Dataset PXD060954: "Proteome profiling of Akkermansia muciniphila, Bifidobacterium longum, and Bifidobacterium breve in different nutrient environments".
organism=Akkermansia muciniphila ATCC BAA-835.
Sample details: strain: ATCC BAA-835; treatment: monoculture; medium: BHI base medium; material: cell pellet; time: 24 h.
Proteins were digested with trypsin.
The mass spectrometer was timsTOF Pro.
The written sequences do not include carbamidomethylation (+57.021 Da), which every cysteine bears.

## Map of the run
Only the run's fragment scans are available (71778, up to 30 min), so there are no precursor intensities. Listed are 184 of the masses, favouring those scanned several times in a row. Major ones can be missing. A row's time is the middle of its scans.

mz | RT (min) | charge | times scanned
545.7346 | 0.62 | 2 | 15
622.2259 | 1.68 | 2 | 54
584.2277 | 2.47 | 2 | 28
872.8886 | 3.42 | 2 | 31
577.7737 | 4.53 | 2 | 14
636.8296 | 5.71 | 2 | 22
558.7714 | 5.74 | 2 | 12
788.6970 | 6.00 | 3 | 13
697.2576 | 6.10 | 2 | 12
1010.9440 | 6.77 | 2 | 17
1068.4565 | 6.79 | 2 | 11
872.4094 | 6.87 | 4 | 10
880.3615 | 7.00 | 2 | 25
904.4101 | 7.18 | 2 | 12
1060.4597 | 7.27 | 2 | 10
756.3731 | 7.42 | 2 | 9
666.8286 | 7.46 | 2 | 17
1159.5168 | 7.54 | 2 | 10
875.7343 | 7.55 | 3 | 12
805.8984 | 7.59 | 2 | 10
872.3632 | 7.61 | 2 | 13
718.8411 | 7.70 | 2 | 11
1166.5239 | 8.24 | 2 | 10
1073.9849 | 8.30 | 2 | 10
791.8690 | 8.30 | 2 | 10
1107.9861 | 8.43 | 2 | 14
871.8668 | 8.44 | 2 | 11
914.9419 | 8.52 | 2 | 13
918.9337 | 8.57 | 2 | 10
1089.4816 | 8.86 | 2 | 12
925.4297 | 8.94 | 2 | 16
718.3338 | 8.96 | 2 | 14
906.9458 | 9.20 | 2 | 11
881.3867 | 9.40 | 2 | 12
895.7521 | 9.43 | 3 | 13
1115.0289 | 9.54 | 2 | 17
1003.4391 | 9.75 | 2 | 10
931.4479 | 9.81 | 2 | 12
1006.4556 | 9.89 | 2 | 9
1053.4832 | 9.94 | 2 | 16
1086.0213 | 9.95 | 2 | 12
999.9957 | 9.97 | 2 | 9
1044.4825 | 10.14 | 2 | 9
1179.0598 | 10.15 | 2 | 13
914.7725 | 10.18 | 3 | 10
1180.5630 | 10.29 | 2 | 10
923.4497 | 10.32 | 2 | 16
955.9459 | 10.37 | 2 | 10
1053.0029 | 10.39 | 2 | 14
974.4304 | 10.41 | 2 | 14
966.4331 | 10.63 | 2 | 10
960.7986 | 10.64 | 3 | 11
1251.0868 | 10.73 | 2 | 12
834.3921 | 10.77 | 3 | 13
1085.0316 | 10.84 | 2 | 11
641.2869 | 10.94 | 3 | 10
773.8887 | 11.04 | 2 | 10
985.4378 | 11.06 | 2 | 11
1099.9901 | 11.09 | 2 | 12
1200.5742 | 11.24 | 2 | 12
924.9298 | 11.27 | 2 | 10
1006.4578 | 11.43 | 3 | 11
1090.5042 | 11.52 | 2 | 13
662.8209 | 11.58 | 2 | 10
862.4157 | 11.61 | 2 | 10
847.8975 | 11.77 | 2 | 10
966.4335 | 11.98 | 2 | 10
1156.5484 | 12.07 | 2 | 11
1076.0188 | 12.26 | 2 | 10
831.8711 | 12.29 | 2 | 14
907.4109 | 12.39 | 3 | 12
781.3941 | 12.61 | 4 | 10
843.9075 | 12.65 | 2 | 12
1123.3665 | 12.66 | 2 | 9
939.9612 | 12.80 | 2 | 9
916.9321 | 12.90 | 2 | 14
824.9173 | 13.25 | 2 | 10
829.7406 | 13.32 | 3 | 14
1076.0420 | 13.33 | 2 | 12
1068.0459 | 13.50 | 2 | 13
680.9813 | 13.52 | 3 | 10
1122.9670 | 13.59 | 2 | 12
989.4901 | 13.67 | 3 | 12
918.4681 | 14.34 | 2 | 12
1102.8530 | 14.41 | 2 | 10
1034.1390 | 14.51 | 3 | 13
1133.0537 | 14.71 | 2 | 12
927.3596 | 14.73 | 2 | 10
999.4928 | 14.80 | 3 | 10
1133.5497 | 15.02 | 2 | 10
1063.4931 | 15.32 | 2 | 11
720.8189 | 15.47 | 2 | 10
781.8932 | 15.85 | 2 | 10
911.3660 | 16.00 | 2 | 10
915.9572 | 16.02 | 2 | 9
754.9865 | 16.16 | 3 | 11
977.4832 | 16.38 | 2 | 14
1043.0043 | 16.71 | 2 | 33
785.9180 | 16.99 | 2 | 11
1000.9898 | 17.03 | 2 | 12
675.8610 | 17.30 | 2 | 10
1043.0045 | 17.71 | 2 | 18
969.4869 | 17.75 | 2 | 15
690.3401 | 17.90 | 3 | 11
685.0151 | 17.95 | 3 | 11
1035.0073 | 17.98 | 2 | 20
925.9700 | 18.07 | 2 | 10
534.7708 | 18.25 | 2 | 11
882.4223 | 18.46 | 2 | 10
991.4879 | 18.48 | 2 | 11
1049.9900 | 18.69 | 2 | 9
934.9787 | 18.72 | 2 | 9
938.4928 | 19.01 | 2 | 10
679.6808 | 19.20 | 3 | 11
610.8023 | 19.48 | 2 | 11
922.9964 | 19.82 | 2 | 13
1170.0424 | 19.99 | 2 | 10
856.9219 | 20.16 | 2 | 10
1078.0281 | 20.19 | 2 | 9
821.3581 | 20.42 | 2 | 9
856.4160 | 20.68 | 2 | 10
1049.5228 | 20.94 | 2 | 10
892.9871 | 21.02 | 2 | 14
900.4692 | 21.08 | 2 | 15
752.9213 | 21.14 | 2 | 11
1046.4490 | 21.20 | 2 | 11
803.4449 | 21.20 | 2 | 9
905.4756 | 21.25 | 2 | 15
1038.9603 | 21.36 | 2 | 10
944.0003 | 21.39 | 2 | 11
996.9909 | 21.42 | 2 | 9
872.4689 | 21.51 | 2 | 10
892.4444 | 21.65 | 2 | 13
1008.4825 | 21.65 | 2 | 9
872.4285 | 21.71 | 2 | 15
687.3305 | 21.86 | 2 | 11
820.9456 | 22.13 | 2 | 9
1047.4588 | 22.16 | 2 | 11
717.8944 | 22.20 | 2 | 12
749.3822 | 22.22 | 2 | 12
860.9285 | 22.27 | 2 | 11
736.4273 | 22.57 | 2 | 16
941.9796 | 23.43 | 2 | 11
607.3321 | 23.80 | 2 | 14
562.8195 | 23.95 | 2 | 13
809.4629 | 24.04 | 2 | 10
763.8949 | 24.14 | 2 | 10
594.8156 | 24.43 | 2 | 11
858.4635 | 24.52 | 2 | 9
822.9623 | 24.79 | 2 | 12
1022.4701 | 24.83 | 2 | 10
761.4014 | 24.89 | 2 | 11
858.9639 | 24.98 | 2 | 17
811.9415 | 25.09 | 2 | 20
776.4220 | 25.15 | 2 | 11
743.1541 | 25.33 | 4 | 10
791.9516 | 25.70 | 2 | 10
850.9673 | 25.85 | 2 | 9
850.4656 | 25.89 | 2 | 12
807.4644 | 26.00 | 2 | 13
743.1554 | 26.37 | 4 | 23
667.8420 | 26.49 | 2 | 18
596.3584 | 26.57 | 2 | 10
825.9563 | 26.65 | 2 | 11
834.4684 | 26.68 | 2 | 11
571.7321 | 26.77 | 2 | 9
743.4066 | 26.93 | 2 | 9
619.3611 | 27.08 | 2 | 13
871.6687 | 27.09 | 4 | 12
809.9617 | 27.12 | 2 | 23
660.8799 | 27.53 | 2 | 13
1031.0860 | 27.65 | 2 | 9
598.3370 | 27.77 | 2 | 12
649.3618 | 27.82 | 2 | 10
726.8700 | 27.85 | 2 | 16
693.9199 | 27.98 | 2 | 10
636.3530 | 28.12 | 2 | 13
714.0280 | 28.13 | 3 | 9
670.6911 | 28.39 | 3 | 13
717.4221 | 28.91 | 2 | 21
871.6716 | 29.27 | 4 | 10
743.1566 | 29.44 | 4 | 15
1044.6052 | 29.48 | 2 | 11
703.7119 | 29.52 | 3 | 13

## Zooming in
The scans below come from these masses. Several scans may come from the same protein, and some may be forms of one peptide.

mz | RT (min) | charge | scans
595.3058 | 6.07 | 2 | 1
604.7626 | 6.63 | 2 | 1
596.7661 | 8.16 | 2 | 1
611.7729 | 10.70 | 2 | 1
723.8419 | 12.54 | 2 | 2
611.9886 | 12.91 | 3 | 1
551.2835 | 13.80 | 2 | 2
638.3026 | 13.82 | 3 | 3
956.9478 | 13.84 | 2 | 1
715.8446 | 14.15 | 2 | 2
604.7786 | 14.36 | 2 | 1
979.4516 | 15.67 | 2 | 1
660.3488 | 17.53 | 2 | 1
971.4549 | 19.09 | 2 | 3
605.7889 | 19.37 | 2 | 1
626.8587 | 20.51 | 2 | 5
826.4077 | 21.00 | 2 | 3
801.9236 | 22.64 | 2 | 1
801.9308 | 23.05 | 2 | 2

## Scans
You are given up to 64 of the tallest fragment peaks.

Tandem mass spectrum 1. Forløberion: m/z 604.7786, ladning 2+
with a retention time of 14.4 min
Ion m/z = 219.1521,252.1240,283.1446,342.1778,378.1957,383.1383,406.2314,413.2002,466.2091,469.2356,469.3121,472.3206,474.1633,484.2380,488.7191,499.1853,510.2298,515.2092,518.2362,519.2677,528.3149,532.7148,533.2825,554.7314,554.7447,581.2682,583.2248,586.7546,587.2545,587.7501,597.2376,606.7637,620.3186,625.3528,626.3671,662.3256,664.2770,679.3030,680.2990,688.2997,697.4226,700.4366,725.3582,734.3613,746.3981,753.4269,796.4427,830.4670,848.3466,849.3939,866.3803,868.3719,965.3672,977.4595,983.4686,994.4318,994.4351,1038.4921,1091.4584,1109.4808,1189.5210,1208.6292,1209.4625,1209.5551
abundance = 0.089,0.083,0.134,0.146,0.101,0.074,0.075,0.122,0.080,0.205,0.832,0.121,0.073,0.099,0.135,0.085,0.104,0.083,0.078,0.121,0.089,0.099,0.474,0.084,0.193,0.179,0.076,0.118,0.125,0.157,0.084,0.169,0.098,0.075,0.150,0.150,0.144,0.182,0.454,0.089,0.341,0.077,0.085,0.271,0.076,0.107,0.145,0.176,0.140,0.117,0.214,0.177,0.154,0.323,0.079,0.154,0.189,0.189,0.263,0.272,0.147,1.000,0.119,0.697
Best match: VNQWCNVMR selected as M+2 - doubtful
Peak identities: y4 (519.2677); y5 +C (679.3030); b3 +VNQ (342.1778); b5 +WC (688.2997); y6-NH3 (848.3466); y7-NH3++ (488.7191)

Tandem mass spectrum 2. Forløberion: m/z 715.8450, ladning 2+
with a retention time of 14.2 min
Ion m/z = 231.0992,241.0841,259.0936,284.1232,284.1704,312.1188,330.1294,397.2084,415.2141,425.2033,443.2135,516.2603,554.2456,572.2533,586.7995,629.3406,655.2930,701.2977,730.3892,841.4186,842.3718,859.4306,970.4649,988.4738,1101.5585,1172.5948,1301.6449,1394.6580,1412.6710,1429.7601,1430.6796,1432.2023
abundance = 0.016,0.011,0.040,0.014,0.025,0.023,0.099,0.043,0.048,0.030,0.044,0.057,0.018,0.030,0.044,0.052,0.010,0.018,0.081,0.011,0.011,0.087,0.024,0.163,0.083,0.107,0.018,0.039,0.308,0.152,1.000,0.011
Best match: EEAIEETLTMHK - confident
Peak identities: y2 +HK (284.1704); y3 +M (415.2141); y4 +T (516.2603); y5 +L (629.3406); y6 +T (730.3892); y7 +E (859.4306); y8 +E (988.4738); y9 +I (1101.5585); y10 +A (1172.5948); y10++ (586.7995); y11 +E (1301.6449); b2 +EE (259.0936); b3 +A (330.1294); b4 +I (443.2135); b5 +E (572.2533); b6 +E (701.2977); y7-H2O (841.4186); y8-H2O (970.4649); b2-H2O (241.0841); b3-H2O (312.1188); b4-H2O (425.2033); b5-H2O (554.2456); a2 (231.0992); precursor (1430.6796)

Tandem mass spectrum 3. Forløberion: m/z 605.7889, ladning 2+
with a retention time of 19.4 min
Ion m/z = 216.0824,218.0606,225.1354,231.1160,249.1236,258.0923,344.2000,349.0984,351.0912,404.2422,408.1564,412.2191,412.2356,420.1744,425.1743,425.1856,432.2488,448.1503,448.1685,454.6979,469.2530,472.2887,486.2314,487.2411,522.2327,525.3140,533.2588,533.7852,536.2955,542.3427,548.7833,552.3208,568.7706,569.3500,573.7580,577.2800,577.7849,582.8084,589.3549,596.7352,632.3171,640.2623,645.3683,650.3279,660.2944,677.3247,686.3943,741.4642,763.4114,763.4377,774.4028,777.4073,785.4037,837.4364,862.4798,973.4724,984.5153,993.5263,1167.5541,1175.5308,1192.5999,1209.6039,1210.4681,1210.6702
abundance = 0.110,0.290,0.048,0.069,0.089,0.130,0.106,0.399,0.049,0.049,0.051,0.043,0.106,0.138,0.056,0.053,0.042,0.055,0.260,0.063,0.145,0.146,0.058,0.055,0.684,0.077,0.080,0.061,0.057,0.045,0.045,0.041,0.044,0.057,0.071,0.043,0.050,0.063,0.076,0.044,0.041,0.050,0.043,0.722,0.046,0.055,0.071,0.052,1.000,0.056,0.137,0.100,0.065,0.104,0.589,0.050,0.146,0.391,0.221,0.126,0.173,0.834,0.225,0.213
Best match: GCMVIKPWGY - confident
Peak identities: y3 +WGY (425.1856); y4 +P (522.2327); y5 +K (650.3279); y6 +I (763.4114); y7 +V (862.4798); y8 +M (993.5263); y9++ +C (577.2800); b2 +GC (218.0606); b3 +M (349.0984); b4 +V (448.1685); y9-NH3++ (568.7706); a4 (420.1744); int. MV (231.1160); int. MVI (344.2000); int. KPW (412.2356); int. KPWG (469.2530); int. IKPW (525.3140); y9++ 13C (577.7849)

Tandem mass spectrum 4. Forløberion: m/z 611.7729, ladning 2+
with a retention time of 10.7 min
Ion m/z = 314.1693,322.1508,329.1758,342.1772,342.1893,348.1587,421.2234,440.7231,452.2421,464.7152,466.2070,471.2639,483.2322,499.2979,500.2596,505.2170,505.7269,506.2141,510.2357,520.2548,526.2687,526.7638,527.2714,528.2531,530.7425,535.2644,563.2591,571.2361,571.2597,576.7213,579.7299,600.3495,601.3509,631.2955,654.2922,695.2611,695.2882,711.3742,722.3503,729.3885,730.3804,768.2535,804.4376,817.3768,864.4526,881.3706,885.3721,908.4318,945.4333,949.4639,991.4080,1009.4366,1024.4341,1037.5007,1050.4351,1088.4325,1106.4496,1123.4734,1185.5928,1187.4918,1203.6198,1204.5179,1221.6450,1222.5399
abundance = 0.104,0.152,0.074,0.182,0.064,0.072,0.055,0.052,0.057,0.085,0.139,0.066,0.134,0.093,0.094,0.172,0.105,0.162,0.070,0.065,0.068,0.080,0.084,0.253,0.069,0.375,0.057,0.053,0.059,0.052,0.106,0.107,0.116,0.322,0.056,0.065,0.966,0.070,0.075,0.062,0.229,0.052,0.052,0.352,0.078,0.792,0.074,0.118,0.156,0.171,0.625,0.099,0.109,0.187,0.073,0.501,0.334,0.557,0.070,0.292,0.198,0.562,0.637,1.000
Best match: VNQWCNVM[Oxidation]R - confident
Peak identities: y2 +M[Oxidation]R (322.1508); y3 +V (421.2234); y4 +N (535.2644); y5 +C (695.2882); y5++ (348.1587); y6 +W (881.3706); y7 +Q (1009.4366); y7++ (505.2170); y8 +N (1123.4734); b3 +VNQ (342.1772); b4 +W (528.2531); y4-CH4SO (471.2639); y5-CH4SO (631.2955); y6-CH4SO (817.3768); y7-CH4SO (945.4333); y8-NH3 (1106.4496); a4 (500.2596); precursor (1222.5399)

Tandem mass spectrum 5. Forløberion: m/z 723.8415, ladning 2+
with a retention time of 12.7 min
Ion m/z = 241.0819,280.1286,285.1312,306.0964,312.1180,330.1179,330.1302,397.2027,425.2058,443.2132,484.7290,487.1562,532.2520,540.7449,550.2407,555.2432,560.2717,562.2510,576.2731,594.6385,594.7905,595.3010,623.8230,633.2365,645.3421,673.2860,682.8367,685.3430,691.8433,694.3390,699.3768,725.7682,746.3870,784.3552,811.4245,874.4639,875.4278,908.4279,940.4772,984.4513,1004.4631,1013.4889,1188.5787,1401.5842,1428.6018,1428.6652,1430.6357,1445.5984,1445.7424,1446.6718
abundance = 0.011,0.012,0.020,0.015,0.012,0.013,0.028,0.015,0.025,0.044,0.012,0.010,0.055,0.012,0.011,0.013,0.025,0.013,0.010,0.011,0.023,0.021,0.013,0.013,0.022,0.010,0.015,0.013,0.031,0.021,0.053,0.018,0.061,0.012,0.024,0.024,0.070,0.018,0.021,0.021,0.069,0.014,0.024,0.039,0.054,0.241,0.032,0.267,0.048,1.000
Compared with scan 2, this peptide measures about 15.99 Da heavier. The peaks in common include scan 2's b3 and b4. Shifted by that mass: scan 2's y4 to 532.2520, y5 to 645.3421, y6 to 746.3870, y7 to 875.4278, y8 to 1004.4631.
Best match: EEAIEETLTM[Oxidation]HK - confident
Peak identities: y4 (532.2520); y5 +L (645.3421); y6 +T (746.3870); y7 +E (875.4278); y8 +E (1004.4631); y10 +AI (1188.5787); y10++ (594.7905); b3 +EEA (330.1302); b4 +I (443.2132); y7-CH4SO (811.4245); y8-CH4SO (940.4772); b2-H2O (241.0819); b3-H2O (312.1180); b4-H2O (425.2058); precursor-CH4SO++ (691.8433); precursor (1446.6718)

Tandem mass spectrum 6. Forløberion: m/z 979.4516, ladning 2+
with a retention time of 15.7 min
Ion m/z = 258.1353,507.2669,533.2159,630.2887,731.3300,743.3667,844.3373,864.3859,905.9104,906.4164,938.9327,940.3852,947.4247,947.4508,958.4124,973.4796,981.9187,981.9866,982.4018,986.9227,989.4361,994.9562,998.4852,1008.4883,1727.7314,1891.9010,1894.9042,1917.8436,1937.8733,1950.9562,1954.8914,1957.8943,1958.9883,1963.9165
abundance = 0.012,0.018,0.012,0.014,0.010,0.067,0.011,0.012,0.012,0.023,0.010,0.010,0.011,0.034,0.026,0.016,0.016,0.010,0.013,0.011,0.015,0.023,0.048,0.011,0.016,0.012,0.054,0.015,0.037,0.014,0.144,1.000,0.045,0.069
Best match: FPGAEQTYTVEAM[Oxidation]VQDR - fairly confident
Peak identities: y7 (864.3859); y16++ (905.9104); b6 (630.2887); b7 +T (731.3300); precursor-CH4SO++ (947.4508); precursor (1957.8943); y16++ 13C (906.4164)

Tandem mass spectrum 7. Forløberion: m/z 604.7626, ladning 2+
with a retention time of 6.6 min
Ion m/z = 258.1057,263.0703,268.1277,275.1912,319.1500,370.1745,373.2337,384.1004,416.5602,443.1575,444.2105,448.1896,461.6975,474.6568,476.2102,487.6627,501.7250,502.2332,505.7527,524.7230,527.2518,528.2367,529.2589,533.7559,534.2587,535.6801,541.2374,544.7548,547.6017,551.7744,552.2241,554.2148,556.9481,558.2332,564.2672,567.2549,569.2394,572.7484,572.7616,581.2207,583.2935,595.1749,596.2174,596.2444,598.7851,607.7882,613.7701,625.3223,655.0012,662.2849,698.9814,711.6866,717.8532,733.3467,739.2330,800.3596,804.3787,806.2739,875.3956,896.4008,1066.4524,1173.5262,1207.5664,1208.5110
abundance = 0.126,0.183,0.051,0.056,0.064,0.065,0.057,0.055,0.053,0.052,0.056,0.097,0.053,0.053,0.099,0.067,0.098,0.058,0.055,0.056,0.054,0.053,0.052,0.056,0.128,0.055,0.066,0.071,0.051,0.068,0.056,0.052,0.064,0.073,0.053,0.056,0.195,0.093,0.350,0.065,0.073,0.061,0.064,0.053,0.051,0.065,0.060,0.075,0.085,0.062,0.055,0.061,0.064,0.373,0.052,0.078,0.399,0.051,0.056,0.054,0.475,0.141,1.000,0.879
Best match: AADM[Oxidation]AENSEVR - confident
Peak identities: y6 (733.3467); y7 +A (804.3787); y8++ +M[Oxidation] (476.2102); y9 +D (1066.4524); y10++ +A (569.2394); b3 +AAD (258.1057); y8-CH4SO++ (444.2105); y9-H2O++ (524.7230); precursor-CH4SO++ (572.7616); precursor-NH3++ (596.2444); precursor (1208.5110)

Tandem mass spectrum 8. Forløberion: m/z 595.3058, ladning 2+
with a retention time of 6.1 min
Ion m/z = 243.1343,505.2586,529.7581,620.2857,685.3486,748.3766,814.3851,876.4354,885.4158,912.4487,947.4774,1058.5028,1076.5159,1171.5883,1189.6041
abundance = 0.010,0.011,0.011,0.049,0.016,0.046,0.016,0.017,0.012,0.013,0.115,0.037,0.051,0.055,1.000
Best match: LEAQKDEATGK - confident
Peak identities: y5 (505.2586); y6 +D (620.2857); y7 +K (748.3766); y8 +Q (876.4354); y9 +A (947.4774); y10 +E (1076.5159); b2 +LE (243.1343); b6 (685.3486); b7 +E (814.3851); b8 +A (885.4158); y10-H2O (1058.5028); y10-H2O++ (529.7581); precursor (1189.6041)

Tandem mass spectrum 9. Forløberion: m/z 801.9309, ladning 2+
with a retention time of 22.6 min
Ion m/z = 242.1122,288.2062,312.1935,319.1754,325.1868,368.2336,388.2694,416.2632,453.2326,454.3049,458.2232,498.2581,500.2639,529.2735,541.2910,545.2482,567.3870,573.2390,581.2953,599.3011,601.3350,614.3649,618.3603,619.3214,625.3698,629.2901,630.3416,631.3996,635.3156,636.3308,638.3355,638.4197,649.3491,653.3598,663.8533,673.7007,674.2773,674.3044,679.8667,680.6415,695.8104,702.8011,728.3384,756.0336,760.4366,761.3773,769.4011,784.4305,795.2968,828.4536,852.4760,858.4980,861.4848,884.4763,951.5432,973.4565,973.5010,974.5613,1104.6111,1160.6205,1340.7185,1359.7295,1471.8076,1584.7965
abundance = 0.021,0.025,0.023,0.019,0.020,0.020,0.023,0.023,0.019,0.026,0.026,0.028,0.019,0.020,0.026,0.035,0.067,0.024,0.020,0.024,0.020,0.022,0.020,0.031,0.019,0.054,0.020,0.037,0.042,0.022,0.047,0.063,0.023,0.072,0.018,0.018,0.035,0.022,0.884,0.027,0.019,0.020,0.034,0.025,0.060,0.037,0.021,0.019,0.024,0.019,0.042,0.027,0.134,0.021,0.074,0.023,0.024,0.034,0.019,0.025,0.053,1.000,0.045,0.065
Best match: MIPTGELTEPFVIR - confident
Peak identities: y2 +IR (288.2062); y5 +PFV (631.3996); y6 +E (760.4366); y7 +T (861.4848); y8 +L (974.5613); y10 +GE (1160.6205); y12++ +PT (679.8667); y13 +I (1471.8076); b6 (629.2901); y5-NH3 (614.3649); y12-H2O (1340.7185); int. PTGELT (599.3011)

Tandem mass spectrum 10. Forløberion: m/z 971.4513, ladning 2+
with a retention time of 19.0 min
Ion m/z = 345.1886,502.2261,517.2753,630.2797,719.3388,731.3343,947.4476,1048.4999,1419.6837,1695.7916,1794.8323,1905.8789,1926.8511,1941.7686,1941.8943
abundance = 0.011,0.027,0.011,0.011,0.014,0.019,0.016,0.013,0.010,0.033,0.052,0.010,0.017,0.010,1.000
Best match: FPGAEQTYTVEAMVQDR - fairly confident
Peak identities: y4 (517.2753); y6 +AM (719.3388); y8 +VE (947.4476); y9 +T (1048.4999); y16 (1794.8323); b5 (502.2261); b6 +Q (630.2797); b7 +T (731.3343); precursor (1941.8943)

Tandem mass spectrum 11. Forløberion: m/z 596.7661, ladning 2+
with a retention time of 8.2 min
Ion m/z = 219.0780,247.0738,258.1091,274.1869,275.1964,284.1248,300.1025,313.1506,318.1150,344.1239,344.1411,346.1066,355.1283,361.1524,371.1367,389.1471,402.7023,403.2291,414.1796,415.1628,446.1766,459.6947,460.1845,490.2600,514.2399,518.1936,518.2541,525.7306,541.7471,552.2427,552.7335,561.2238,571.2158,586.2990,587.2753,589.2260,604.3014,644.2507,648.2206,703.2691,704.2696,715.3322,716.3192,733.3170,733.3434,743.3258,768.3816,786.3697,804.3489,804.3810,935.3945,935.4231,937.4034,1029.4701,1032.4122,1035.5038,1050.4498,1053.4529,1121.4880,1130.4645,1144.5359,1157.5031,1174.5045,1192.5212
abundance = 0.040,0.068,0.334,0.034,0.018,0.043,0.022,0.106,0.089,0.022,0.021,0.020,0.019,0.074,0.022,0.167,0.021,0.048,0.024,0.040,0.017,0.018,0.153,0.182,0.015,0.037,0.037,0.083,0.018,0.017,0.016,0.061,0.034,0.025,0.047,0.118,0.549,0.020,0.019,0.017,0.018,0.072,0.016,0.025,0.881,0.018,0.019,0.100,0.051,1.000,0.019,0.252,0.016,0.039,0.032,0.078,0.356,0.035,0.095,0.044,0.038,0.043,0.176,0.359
Compared with scan 7, the neutral mass is about 15.99 Da lighter. Shared peaks include that scan's b3, y6 and y7. Shifted by that mass: scan 7's y9 to 1050.4498.
Best match: AADMAENSEVR - confident
Peak identities: y2 +VR (274.1869); y3 +E (403.2291); y4 +S (490.2600); y5 +N (604.3014); y6 +E (733.3434); y7 +A (804.3810); y8 +M (935.4231); y9 +D (1050.4498); y9++ (525.7306); y10 +A (1121.4880); b3 +AAD (258.1091); b4 +M (389.1471); b5 +A (460.1845); b6 +E (589.2260); b7 +N (703.2691); y5-H2O (586.2990); y5-NH3 (587.2753); y6-H2O (715.3322); y6-NH3 (716.3192); y7-H2O (786.3697); y10-H2O++ (552.2427); y10-NH3++ (552.7335); b4-H2O (371.1367); b6-H2O (571.2158); a4 (361.1524); precursor (1192.5212); int. DM-CO (219.0780); int. DM (247.0738)

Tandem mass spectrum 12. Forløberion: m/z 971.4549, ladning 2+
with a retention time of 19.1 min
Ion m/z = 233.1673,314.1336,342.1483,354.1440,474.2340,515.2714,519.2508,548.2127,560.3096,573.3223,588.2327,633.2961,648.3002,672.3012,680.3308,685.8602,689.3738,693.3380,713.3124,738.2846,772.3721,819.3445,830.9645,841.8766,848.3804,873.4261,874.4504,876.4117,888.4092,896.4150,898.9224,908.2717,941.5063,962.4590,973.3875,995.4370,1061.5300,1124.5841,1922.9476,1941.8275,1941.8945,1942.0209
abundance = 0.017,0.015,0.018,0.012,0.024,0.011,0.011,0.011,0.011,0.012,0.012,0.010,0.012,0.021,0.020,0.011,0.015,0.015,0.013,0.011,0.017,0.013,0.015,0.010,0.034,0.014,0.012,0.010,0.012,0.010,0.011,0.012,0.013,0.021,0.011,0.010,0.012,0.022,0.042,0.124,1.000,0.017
Best match: FPGAEQTYTVEAMVQDR - tentative
Peak identities: y7 (848.3804); y8++ +V (474.2340); b9 (995.4370); y11-NH3++ (648.3002); b7-H2O (713.3124); precursor-H2O++ (962.4590); precursor (1941.8945)

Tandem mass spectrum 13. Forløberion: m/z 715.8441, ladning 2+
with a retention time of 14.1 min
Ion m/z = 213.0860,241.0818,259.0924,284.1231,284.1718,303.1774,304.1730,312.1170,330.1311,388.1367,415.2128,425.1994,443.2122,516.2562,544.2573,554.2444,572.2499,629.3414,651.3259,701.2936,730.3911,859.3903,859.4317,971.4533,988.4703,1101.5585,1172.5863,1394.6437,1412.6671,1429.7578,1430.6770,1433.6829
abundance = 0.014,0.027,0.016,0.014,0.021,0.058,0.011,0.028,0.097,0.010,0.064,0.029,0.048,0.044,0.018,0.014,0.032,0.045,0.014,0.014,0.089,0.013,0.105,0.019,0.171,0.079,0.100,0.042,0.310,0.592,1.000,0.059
Same precursor as scan 2 and at about the same time. Recurring here: scan 2's y3, y4, y5, y6, y7, y8, y9 and y10.
Best match: EEAIEETLTMHK - confident
Peak identities: y2 +HK (284.1718); y3 +M (415.2128); y4 +T (516.2562); y5 +L (629.3414); y6 +T (730.3911); y7 +E (859.4317); y8 +E (988.4703); y9 +I (1101.5585); y10 +A (1172.5863); y11++ +E (651.3259); b2 +EE (259.0924); b3 +A (330.1311); b4 +I (443.2122); b5 +E (572.2499); b6 +E (701.2936); y8-NH3 (971.4533); b2-H2O (241.0818); b3-H2O (312.1170); b4-H2O (425.1994); b5-H2O (554.2444); a5 (544.2573); precursor (1430.6770)

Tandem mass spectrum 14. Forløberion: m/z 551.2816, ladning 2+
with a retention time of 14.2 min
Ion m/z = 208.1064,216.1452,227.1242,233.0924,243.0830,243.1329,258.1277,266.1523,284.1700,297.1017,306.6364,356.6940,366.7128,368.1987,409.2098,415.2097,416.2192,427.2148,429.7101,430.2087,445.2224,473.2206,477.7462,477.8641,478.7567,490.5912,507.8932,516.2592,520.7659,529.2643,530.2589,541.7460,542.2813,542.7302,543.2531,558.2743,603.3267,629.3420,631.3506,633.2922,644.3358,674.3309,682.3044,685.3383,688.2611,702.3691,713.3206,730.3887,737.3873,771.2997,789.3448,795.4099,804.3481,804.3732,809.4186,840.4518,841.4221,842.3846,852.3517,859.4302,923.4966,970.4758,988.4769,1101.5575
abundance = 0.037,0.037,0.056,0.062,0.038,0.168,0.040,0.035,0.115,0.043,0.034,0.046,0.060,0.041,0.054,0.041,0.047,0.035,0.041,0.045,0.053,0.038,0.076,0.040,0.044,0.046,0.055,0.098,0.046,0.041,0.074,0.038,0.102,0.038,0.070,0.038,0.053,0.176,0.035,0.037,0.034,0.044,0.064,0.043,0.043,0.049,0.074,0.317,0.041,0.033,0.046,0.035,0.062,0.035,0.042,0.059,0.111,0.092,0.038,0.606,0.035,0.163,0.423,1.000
Compared with scan 13, this peptide measures about 329.12 Da lighter. Recurring here: scan 13's y2, y3, y4, y5, y6, y7 and y8.
Best match: IEETLTMHK - confident
Peak identities: y2 +HK (284.1700); y3 +M (415.2097); y4 +T (516.2592); y5 +L (629.3420); y6 +T (730.3887); y7 +E (859.4302); y8 +E (988.4769); b2 +IE (243.1329); b4 +ET (473.2206); y6-H2O++ (356.6940); y7-H2O (841.4221); precursor-H2O++ (542.2813); precursor (1101.5575); int. TM (233.0924)

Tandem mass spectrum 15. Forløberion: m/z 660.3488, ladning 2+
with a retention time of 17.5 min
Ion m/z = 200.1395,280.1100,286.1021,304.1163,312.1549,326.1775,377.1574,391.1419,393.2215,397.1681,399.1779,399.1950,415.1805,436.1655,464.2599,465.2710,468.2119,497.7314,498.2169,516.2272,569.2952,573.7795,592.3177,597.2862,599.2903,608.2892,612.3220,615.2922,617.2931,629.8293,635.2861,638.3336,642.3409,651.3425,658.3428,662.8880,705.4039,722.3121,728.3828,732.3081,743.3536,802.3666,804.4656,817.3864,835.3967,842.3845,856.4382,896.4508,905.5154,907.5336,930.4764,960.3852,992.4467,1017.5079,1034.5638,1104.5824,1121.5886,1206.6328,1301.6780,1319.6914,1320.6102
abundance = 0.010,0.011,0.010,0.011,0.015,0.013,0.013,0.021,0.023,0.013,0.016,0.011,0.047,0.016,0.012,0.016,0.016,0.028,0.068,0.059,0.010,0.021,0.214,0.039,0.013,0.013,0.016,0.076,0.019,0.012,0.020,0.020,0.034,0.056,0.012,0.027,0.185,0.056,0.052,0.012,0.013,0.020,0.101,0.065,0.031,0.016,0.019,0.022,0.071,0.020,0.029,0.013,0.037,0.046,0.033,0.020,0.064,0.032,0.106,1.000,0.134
Best match: PTSETVIGAAFAR - confident
Peak identities: y3 +FAR (393.2215); y4 +A (464.2599); y6 +GA (592.3177); y7 +I (705.4039); y8 +V (804.4656); y9 +T (905.5154); y10 +E (1034.5638); y11 +S (1121.5886); b4 (415.1805); b5 +T (516.2272); b6 +V (615.2922); b7 +I (728.3828); b9 +GA (856.4382); b4-H2O (397.1681); b5-H2O (498.2169); b6-H2O (597.2862); precursor-H2O++ (651.3425); precursor (1319.6914)

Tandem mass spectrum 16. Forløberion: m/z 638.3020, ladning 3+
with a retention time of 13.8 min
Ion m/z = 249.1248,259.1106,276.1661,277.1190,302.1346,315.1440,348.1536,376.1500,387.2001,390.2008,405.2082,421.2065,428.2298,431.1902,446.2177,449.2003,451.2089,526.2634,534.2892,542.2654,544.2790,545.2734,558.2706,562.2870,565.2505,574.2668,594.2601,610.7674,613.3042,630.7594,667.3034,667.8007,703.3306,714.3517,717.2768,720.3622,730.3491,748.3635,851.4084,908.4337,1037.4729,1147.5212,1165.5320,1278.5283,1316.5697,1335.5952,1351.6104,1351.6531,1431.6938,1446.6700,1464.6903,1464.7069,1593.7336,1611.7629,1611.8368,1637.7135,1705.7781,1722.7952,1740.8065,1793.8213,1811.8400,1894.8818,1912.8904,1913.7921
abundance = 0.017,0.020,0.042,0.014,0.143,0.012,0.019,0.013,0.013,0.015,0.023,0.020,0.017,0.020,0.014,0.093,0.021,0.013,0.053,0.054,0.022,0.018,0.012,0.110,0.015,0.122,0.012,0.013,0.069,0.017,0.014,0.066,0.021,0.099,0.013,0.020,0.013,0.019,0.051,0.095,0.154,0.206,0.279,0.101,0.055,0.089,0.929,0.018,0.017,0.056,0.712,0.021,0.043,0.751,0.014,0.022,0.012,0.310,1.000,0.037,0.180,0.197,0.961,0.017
Best match: TAEFLWQEGHTAHETR - confident
Peak identities: y2 +TR (276.1661); y3 +E (405.2082); y4 +H (542.2654); y5 +A (613.3042); y6 +T (714.3517); y7 +H (851.4084); y8 +G (908.4337); y9 +E (1037.4729); y10 +Q (1165.5320); y11 +W (1351.6104); y12 +L (1464.6903); y13 +F (1611.7629); y14 +E (1740.8065); y15 +A (1811.8400); b3 +TAE (302.1346); b4 +F (449.2003); b5 +L (562.2870); b6 +W (748.3635); y3-H2O (387.2001); y10-H2O (1147.5212); y10-H2O++ (574.2668); y11-H2O++ (667.3034); y11-NH3++ (667.8007); y14-H2O (1722.7952); y15-H2O (1793.8213); b4-H2O (431.1902); b5-H2O (544.2790); b6-H2O (730.3491); a4 (421.2065); a5 (534.2892); precursor (1912.8904); int. EF-CO (249.1248); int. EF (277.1190); int. WQ (315.1440); int. AEF (348.1536); int. EFL (390.2008); int. LWQ (428.2298)

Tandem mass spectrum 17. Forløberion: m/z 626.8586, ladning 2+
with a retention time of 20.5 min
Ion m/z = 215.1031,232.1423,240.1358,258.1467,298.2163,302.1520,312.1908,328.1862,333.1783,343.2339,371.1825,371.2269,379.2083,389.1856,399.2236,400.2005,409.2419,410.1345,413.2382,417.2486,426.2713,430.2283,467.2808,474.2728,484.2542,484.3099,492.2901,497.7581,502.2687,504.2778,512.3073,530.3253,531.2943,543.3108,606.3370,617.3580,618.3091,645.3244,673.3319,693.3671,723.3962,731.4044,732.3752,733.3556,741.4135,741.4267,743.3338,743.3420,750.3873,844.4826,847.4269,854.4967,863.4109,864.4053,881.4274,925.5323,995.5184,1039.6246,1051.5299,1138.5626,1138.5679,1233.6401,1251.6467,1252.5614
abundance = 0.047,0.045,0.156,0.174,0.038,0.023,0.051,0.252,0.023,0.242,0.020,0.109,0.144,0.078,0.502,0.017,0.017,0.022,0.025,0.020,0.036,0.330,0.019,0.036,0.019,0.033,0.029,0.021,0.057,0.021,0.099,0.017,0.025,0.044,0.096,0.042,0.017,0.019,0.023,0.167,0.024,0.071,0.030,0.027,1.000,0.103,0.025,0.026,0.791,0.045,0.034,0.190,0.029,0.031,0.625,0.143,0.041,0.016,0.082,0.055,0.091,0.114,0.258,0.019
Best match: DVLAIPTIPGEK - confident
Peak identities: y3 +GEK (333.1783); y4 +P (430.2283); y5 +I (543.3108); y7 +PT (741.4135); y8 +I (854.4967); y9 +A (925.5323); b2 +DV (215.1031); b3 +L (328.1862); b4 +A (399.2236); b5 +I (512.3073); y2-H2O (258.1467); y7-H2O (723.3962); a5 (484.3099); int. IPT (312.1908); int. PTIP (409.2419)
Probably mixed in: LSGLMGSNIFGR (2+), giving y2 (232.1423); b4 (371.2269); y3 (379.2083); y4 (492.2901); b5 (502.2687); y5 (606.3370); y6 (693.3671); y7 (750.3873); y8 (881.4274); y10 (1051.5299); y11 (1138.5679)

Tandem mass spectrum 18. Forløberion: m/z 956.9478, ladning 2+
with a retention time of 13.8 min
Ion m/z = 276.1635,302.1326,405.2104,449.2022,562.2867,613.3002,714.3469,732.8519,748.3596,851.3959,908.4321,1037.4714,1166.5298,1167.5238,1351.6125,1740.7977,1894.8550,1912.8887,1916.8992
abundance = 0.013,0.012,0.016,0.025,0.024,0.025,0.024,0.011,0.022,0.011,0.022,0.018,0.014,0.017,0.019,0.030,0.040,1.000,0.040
Same neutral mass as scan 16, at another charge and at about the same time. Recurring here: that scan's y3, y5, y6, y7, y8, y9, y11 and y14.
Best match: TAEFLWQEGHTAHETR - confident
Peak identities: y2 +TR (276.1635); y3 +E (405.2104); y5 +AH (613.3002); y6 +T (714.3469); y7 +H (851.3959); y8 +G (908.4321); y9 +E (1037.4714); y11 +WQ (1351.6125); y12++ +L (732.8519); y14 +EF (1740.7977); b3 +TAE (302.1326); b4 +F (449.2022); b5 +L (562.2867); b6 +W (748.3596); precursor (1912.8887)

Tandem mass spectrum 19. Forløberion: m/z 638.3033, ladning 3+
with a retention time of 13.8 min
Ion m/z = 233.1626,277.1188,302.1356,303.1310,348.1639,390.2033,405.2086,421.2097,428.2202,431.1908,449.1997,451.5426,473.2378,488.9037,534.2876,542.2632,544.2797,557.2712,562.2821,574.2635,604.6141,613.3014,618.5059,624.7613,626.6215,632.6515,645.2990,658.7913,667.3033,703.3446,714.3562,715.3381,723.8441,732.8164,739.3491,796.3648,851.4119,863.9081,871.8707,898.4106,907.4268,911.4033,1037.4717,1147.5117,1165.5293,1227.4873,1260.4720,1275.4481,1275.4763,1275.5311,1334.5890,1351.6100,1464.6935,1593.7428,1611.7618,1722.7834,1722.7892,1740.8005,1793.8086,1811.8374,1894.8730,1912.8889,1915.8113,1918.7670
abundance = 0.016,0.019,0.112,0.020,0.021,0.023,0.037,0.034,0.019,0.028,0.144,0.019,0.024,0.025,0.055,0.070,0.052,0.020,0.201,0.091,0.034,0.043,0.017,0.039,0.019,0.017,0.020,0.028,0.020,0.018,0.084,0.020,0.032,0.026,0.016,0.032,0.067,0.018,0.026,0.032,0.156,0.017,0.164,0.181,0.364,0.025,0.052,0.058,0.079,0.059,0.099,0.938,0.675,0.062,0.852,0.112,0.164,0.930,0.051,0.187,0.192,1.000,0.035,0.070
Same precursor as scan 16 and at about the same time. The peaks in common include scan 16's y7, y9, y10, y11, y12, y13, y14 and y15.
Best match: TAEFLWQEGHTAHETR - confident
Peak identities: y3 +ETR (405.2086); y4 +H (542.2632); y5 +A (613.3014); y6 +T (714.3562); y7 +H (851.4119); y9 +EG (1037.4717); y10 +Q (1165.5293); y11 +W (1351.6100); y12 +L (1464.6935); y13 +F (1611.7618); y14 +E (1740.8005); y15 +A (1811.8374); y15+++ (604.6141); b3 +TAE (302.1356); b4 +F (449.1997); b5 +L (562.2821); y10-H2O (1147.5117); y10-H2O++ (574.2635); y11-NH3 (1334.5890); y11-H2O++ (667.3033); y12-H2O++ (723.8441); y13-H2O (1593.7428); y14-H2O (1722.7892); y15-H2O (1793.8086); b4-H2O (431.1908); b5-H2O (544.2797); a4 (421.2097); a5 (534.2876); precursor (1912.8889); int. EF (277.1188); int. EFL (390.2033); int. LWQE (557.2712)

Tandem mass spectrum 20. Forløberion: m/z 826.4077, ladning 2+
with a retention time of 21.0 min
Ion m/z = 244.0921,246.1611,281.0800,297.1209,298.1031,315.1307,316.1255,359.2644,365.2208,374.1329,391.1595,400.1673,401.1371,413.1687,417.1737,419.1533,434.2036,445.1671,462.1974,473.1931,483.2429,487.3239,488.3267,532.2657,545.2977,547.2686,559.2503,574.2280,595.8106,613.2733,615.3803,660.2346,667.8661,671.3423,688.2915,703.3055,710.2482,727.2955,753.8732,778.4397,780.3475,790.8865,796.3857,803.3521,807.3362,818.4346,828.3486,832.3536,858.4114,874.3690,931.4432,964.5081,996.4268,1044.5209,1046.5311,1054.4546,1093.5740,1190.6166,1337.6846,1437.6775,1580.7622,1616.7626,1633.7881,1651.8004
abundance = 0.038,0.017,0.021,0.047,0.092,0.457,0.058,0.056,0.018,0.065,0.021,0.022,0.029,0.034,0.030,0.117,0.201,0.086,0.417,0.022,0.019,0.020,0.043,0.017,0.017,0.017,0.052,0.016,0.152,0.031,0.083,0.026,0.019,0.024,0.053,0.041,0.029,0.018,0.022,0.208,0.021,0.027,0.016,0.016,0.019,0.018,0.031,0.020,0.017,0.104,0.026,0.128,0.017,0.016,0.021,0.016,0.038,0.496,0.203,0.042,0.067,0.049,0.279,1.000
Best match: AQDFPEWYQQVIK - confident
Peak identities: y3 +VIK (359.2644); y4 +Q (487.3239); y5 +Q (615.3803); y6 +Y (778.4397); y8 +EW (1093.5740); y9 +P (1190.6166); y9++ (595.8106); y10 +F (1337.6846); y12 +QD (1580.7622); y12++ (790.8865); b3 +AQD (315.1307); b4 +F (462.1974); b5 +P (559.2503); b6 +E (688.2915); b7 +W (874.3690); b3-H2O (297.1209); b3-NH3 (298.1031); b4-NH3 (445.1671); a4 (434.2036); precursor (1651.8004); int. QD (244.0921); int. EW (316.1255); int. QDF (391.1595)

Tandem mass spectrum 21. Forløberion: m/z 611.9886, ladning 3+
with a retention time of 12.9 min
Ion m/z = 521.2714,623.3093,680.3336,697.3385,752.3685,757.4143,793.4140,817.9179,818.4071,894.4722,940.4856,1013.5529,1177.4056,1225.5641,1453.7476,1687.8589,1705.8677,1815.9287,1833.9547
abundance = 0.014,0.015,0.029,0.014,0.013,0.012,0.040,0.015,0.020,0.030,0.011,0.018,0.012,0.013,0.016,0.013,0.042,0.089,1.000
Best match: KAIQAGTSHFLGQNFSK - confident
Peak identities: y5 (623.3093); y6 +G (680.3336); y7 +L (793.4140); y8 +F (940.4856); y13++ (697.3385); y15++ +IQ (817.9179); y16 +A (1705.8677); b8 (757.4143); b9 +H (894.4722); b10++ +F (521.2714); b14 (1453.7476); b16 +FS (1687.8589); y14-H2O++ (752.3685); precursor (1833.9547)

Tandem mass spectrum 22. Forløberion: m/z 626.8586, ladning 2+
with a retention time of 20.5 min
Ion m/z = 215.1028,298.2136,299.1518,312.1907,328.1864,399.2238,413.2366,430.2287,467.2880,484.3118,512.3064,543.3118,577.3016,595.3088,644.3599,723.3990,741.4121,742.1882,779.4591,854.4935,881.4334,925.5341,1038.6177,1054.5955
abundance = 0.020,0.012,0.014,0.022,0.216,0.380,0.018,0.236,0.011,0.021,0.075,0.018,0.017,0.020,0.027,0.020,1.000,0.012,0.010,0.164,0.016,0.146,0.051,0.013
Same precursor as scan 17 and at about the same time. Shared peaks include scan 17's b3, b4, b5, y4, y5, y7, y8 and y9.
Best match: DVLAIPTIPGEK - confident
Peak identities: y4 (430.2287); y5 +I (543.3118); y6 +T (644.3599); y7 +P (741.4121); y8 +I (854.4935); y9 +A (925.5341); y10 +L (1038.6177); b2 +DV (215.1028); b3 +L (328.1864); b4 +A (399.2238); b5 +I (512.3064); y7-H2O (723.3990); a5 (484.3118); int. LAI (298.2136); int. IPT (312.1907); int. PTIPGE (595.3088)

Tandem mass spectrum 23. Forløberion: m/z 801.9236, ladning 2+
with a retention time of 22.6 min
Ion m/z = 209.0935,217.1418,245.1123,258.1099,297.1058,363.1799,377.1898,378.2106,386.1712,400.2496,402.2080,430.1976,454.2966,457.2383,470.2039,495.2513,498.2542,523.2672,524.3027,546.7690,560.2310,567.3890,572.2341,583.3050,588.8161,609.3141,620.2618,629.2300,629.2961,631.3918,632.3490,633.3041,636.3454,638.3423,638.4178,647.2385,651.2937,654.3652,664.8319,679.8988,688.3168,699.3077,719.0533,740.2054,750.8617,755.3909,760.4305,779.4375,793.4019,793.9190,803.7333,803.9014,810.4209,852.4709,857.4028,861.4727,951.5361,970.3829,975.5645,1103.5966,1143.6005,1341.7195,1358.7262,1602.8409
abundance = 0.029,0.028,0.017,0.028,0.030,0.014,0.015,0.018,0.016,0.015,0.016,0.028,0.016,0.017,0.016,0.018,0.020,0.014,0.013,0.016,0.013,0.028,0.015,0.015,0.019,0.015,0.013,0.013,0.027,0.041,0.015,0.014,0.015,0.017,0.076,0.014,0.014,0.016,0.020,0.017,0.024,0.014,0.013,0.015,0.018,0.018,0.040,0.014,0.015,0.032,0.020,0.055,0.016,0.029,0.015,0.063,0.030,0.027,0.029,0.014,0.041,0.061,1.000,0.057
The same precursor as scan 9 and at about the same time. The peaks in common include scan 9's b6, y5, y6 and y7.
Best match: MIPTGELTEPFVIR - leaning
Peak identities: y5 (631.3918); y6 +E (760.4305); y7 +T (861.4727); y9 +EL (1103.5966); y12 +PTG (1358.7262); b6 (629.2961); y10-NH3 (1143.6005); y12-NH3 (1341.7195); precursor-NH3++ (793.4019); precursor (1602.8409); int. PTGEL (498.2542)

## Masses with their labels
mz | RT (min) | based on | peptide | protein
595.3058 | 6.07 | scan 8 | LEAQKDEATGK | proS
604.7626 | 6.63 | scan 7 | AADM[Oxidation]AENSEVR | proS
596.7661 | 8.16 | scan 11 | AADMAENSEVR | proS
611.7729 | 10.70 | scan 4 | VNQWCNVM[Oxidation]R | proS
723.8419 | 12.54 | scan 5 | EEAIEETLTM[Oxidation]HK | proS
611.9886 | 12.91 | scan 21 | KAIQAGTSHFLGQNFSK | proS
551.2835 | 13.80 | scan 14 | IEETLTMHK | proS
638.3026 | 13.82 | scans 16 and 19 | TAEFLWQEGHTAHETR | proS
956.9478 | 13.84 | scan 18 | TAEFLWQEGHTAHETR | proS
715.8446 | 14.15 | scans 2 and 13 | EEAIEETLTMHK | proS
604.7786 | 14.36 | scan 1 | VNQWCNVMR selected as M+2 (only a guess) | proS, if the peptide is right
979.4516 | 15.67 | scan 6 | FPGAEQTYTVEAM[Oxidation]VQDR | proS
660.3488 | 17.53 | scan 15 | PTSETVIGAAFAR | proS
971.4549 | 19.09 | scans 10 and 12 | FPGAEQTYTVEAMVQDR | proS
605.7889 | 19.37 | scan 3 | GCMVIKPWGY | proS
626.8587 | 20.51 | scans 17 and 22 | DVLAIPTIPGEK | proS
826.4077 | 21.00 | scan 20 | AQDFPEWYQQVIK | proS
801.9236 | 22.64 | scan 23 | MIPTGELTEPFVIR (uncertain) | proS, if the peptide is right
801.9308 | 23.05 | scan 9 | MIPTGELTEPFVIR | proS

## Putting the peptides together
- Scans 2, 3, 4, 5, 6, 7, 8, 9, 10, 11, 13, 14, 15, 16, 17, 18, 19, 20, 21 and 22: 13 peptides of Proline--tRNA ligase (proS, B2UL92). These scans cover residues 12-45, 100-110, 113-139, 151-159, 170-197, 205-216 and 222-255 of its 506 residues. Scans 1, 12 and 23 may belong here too.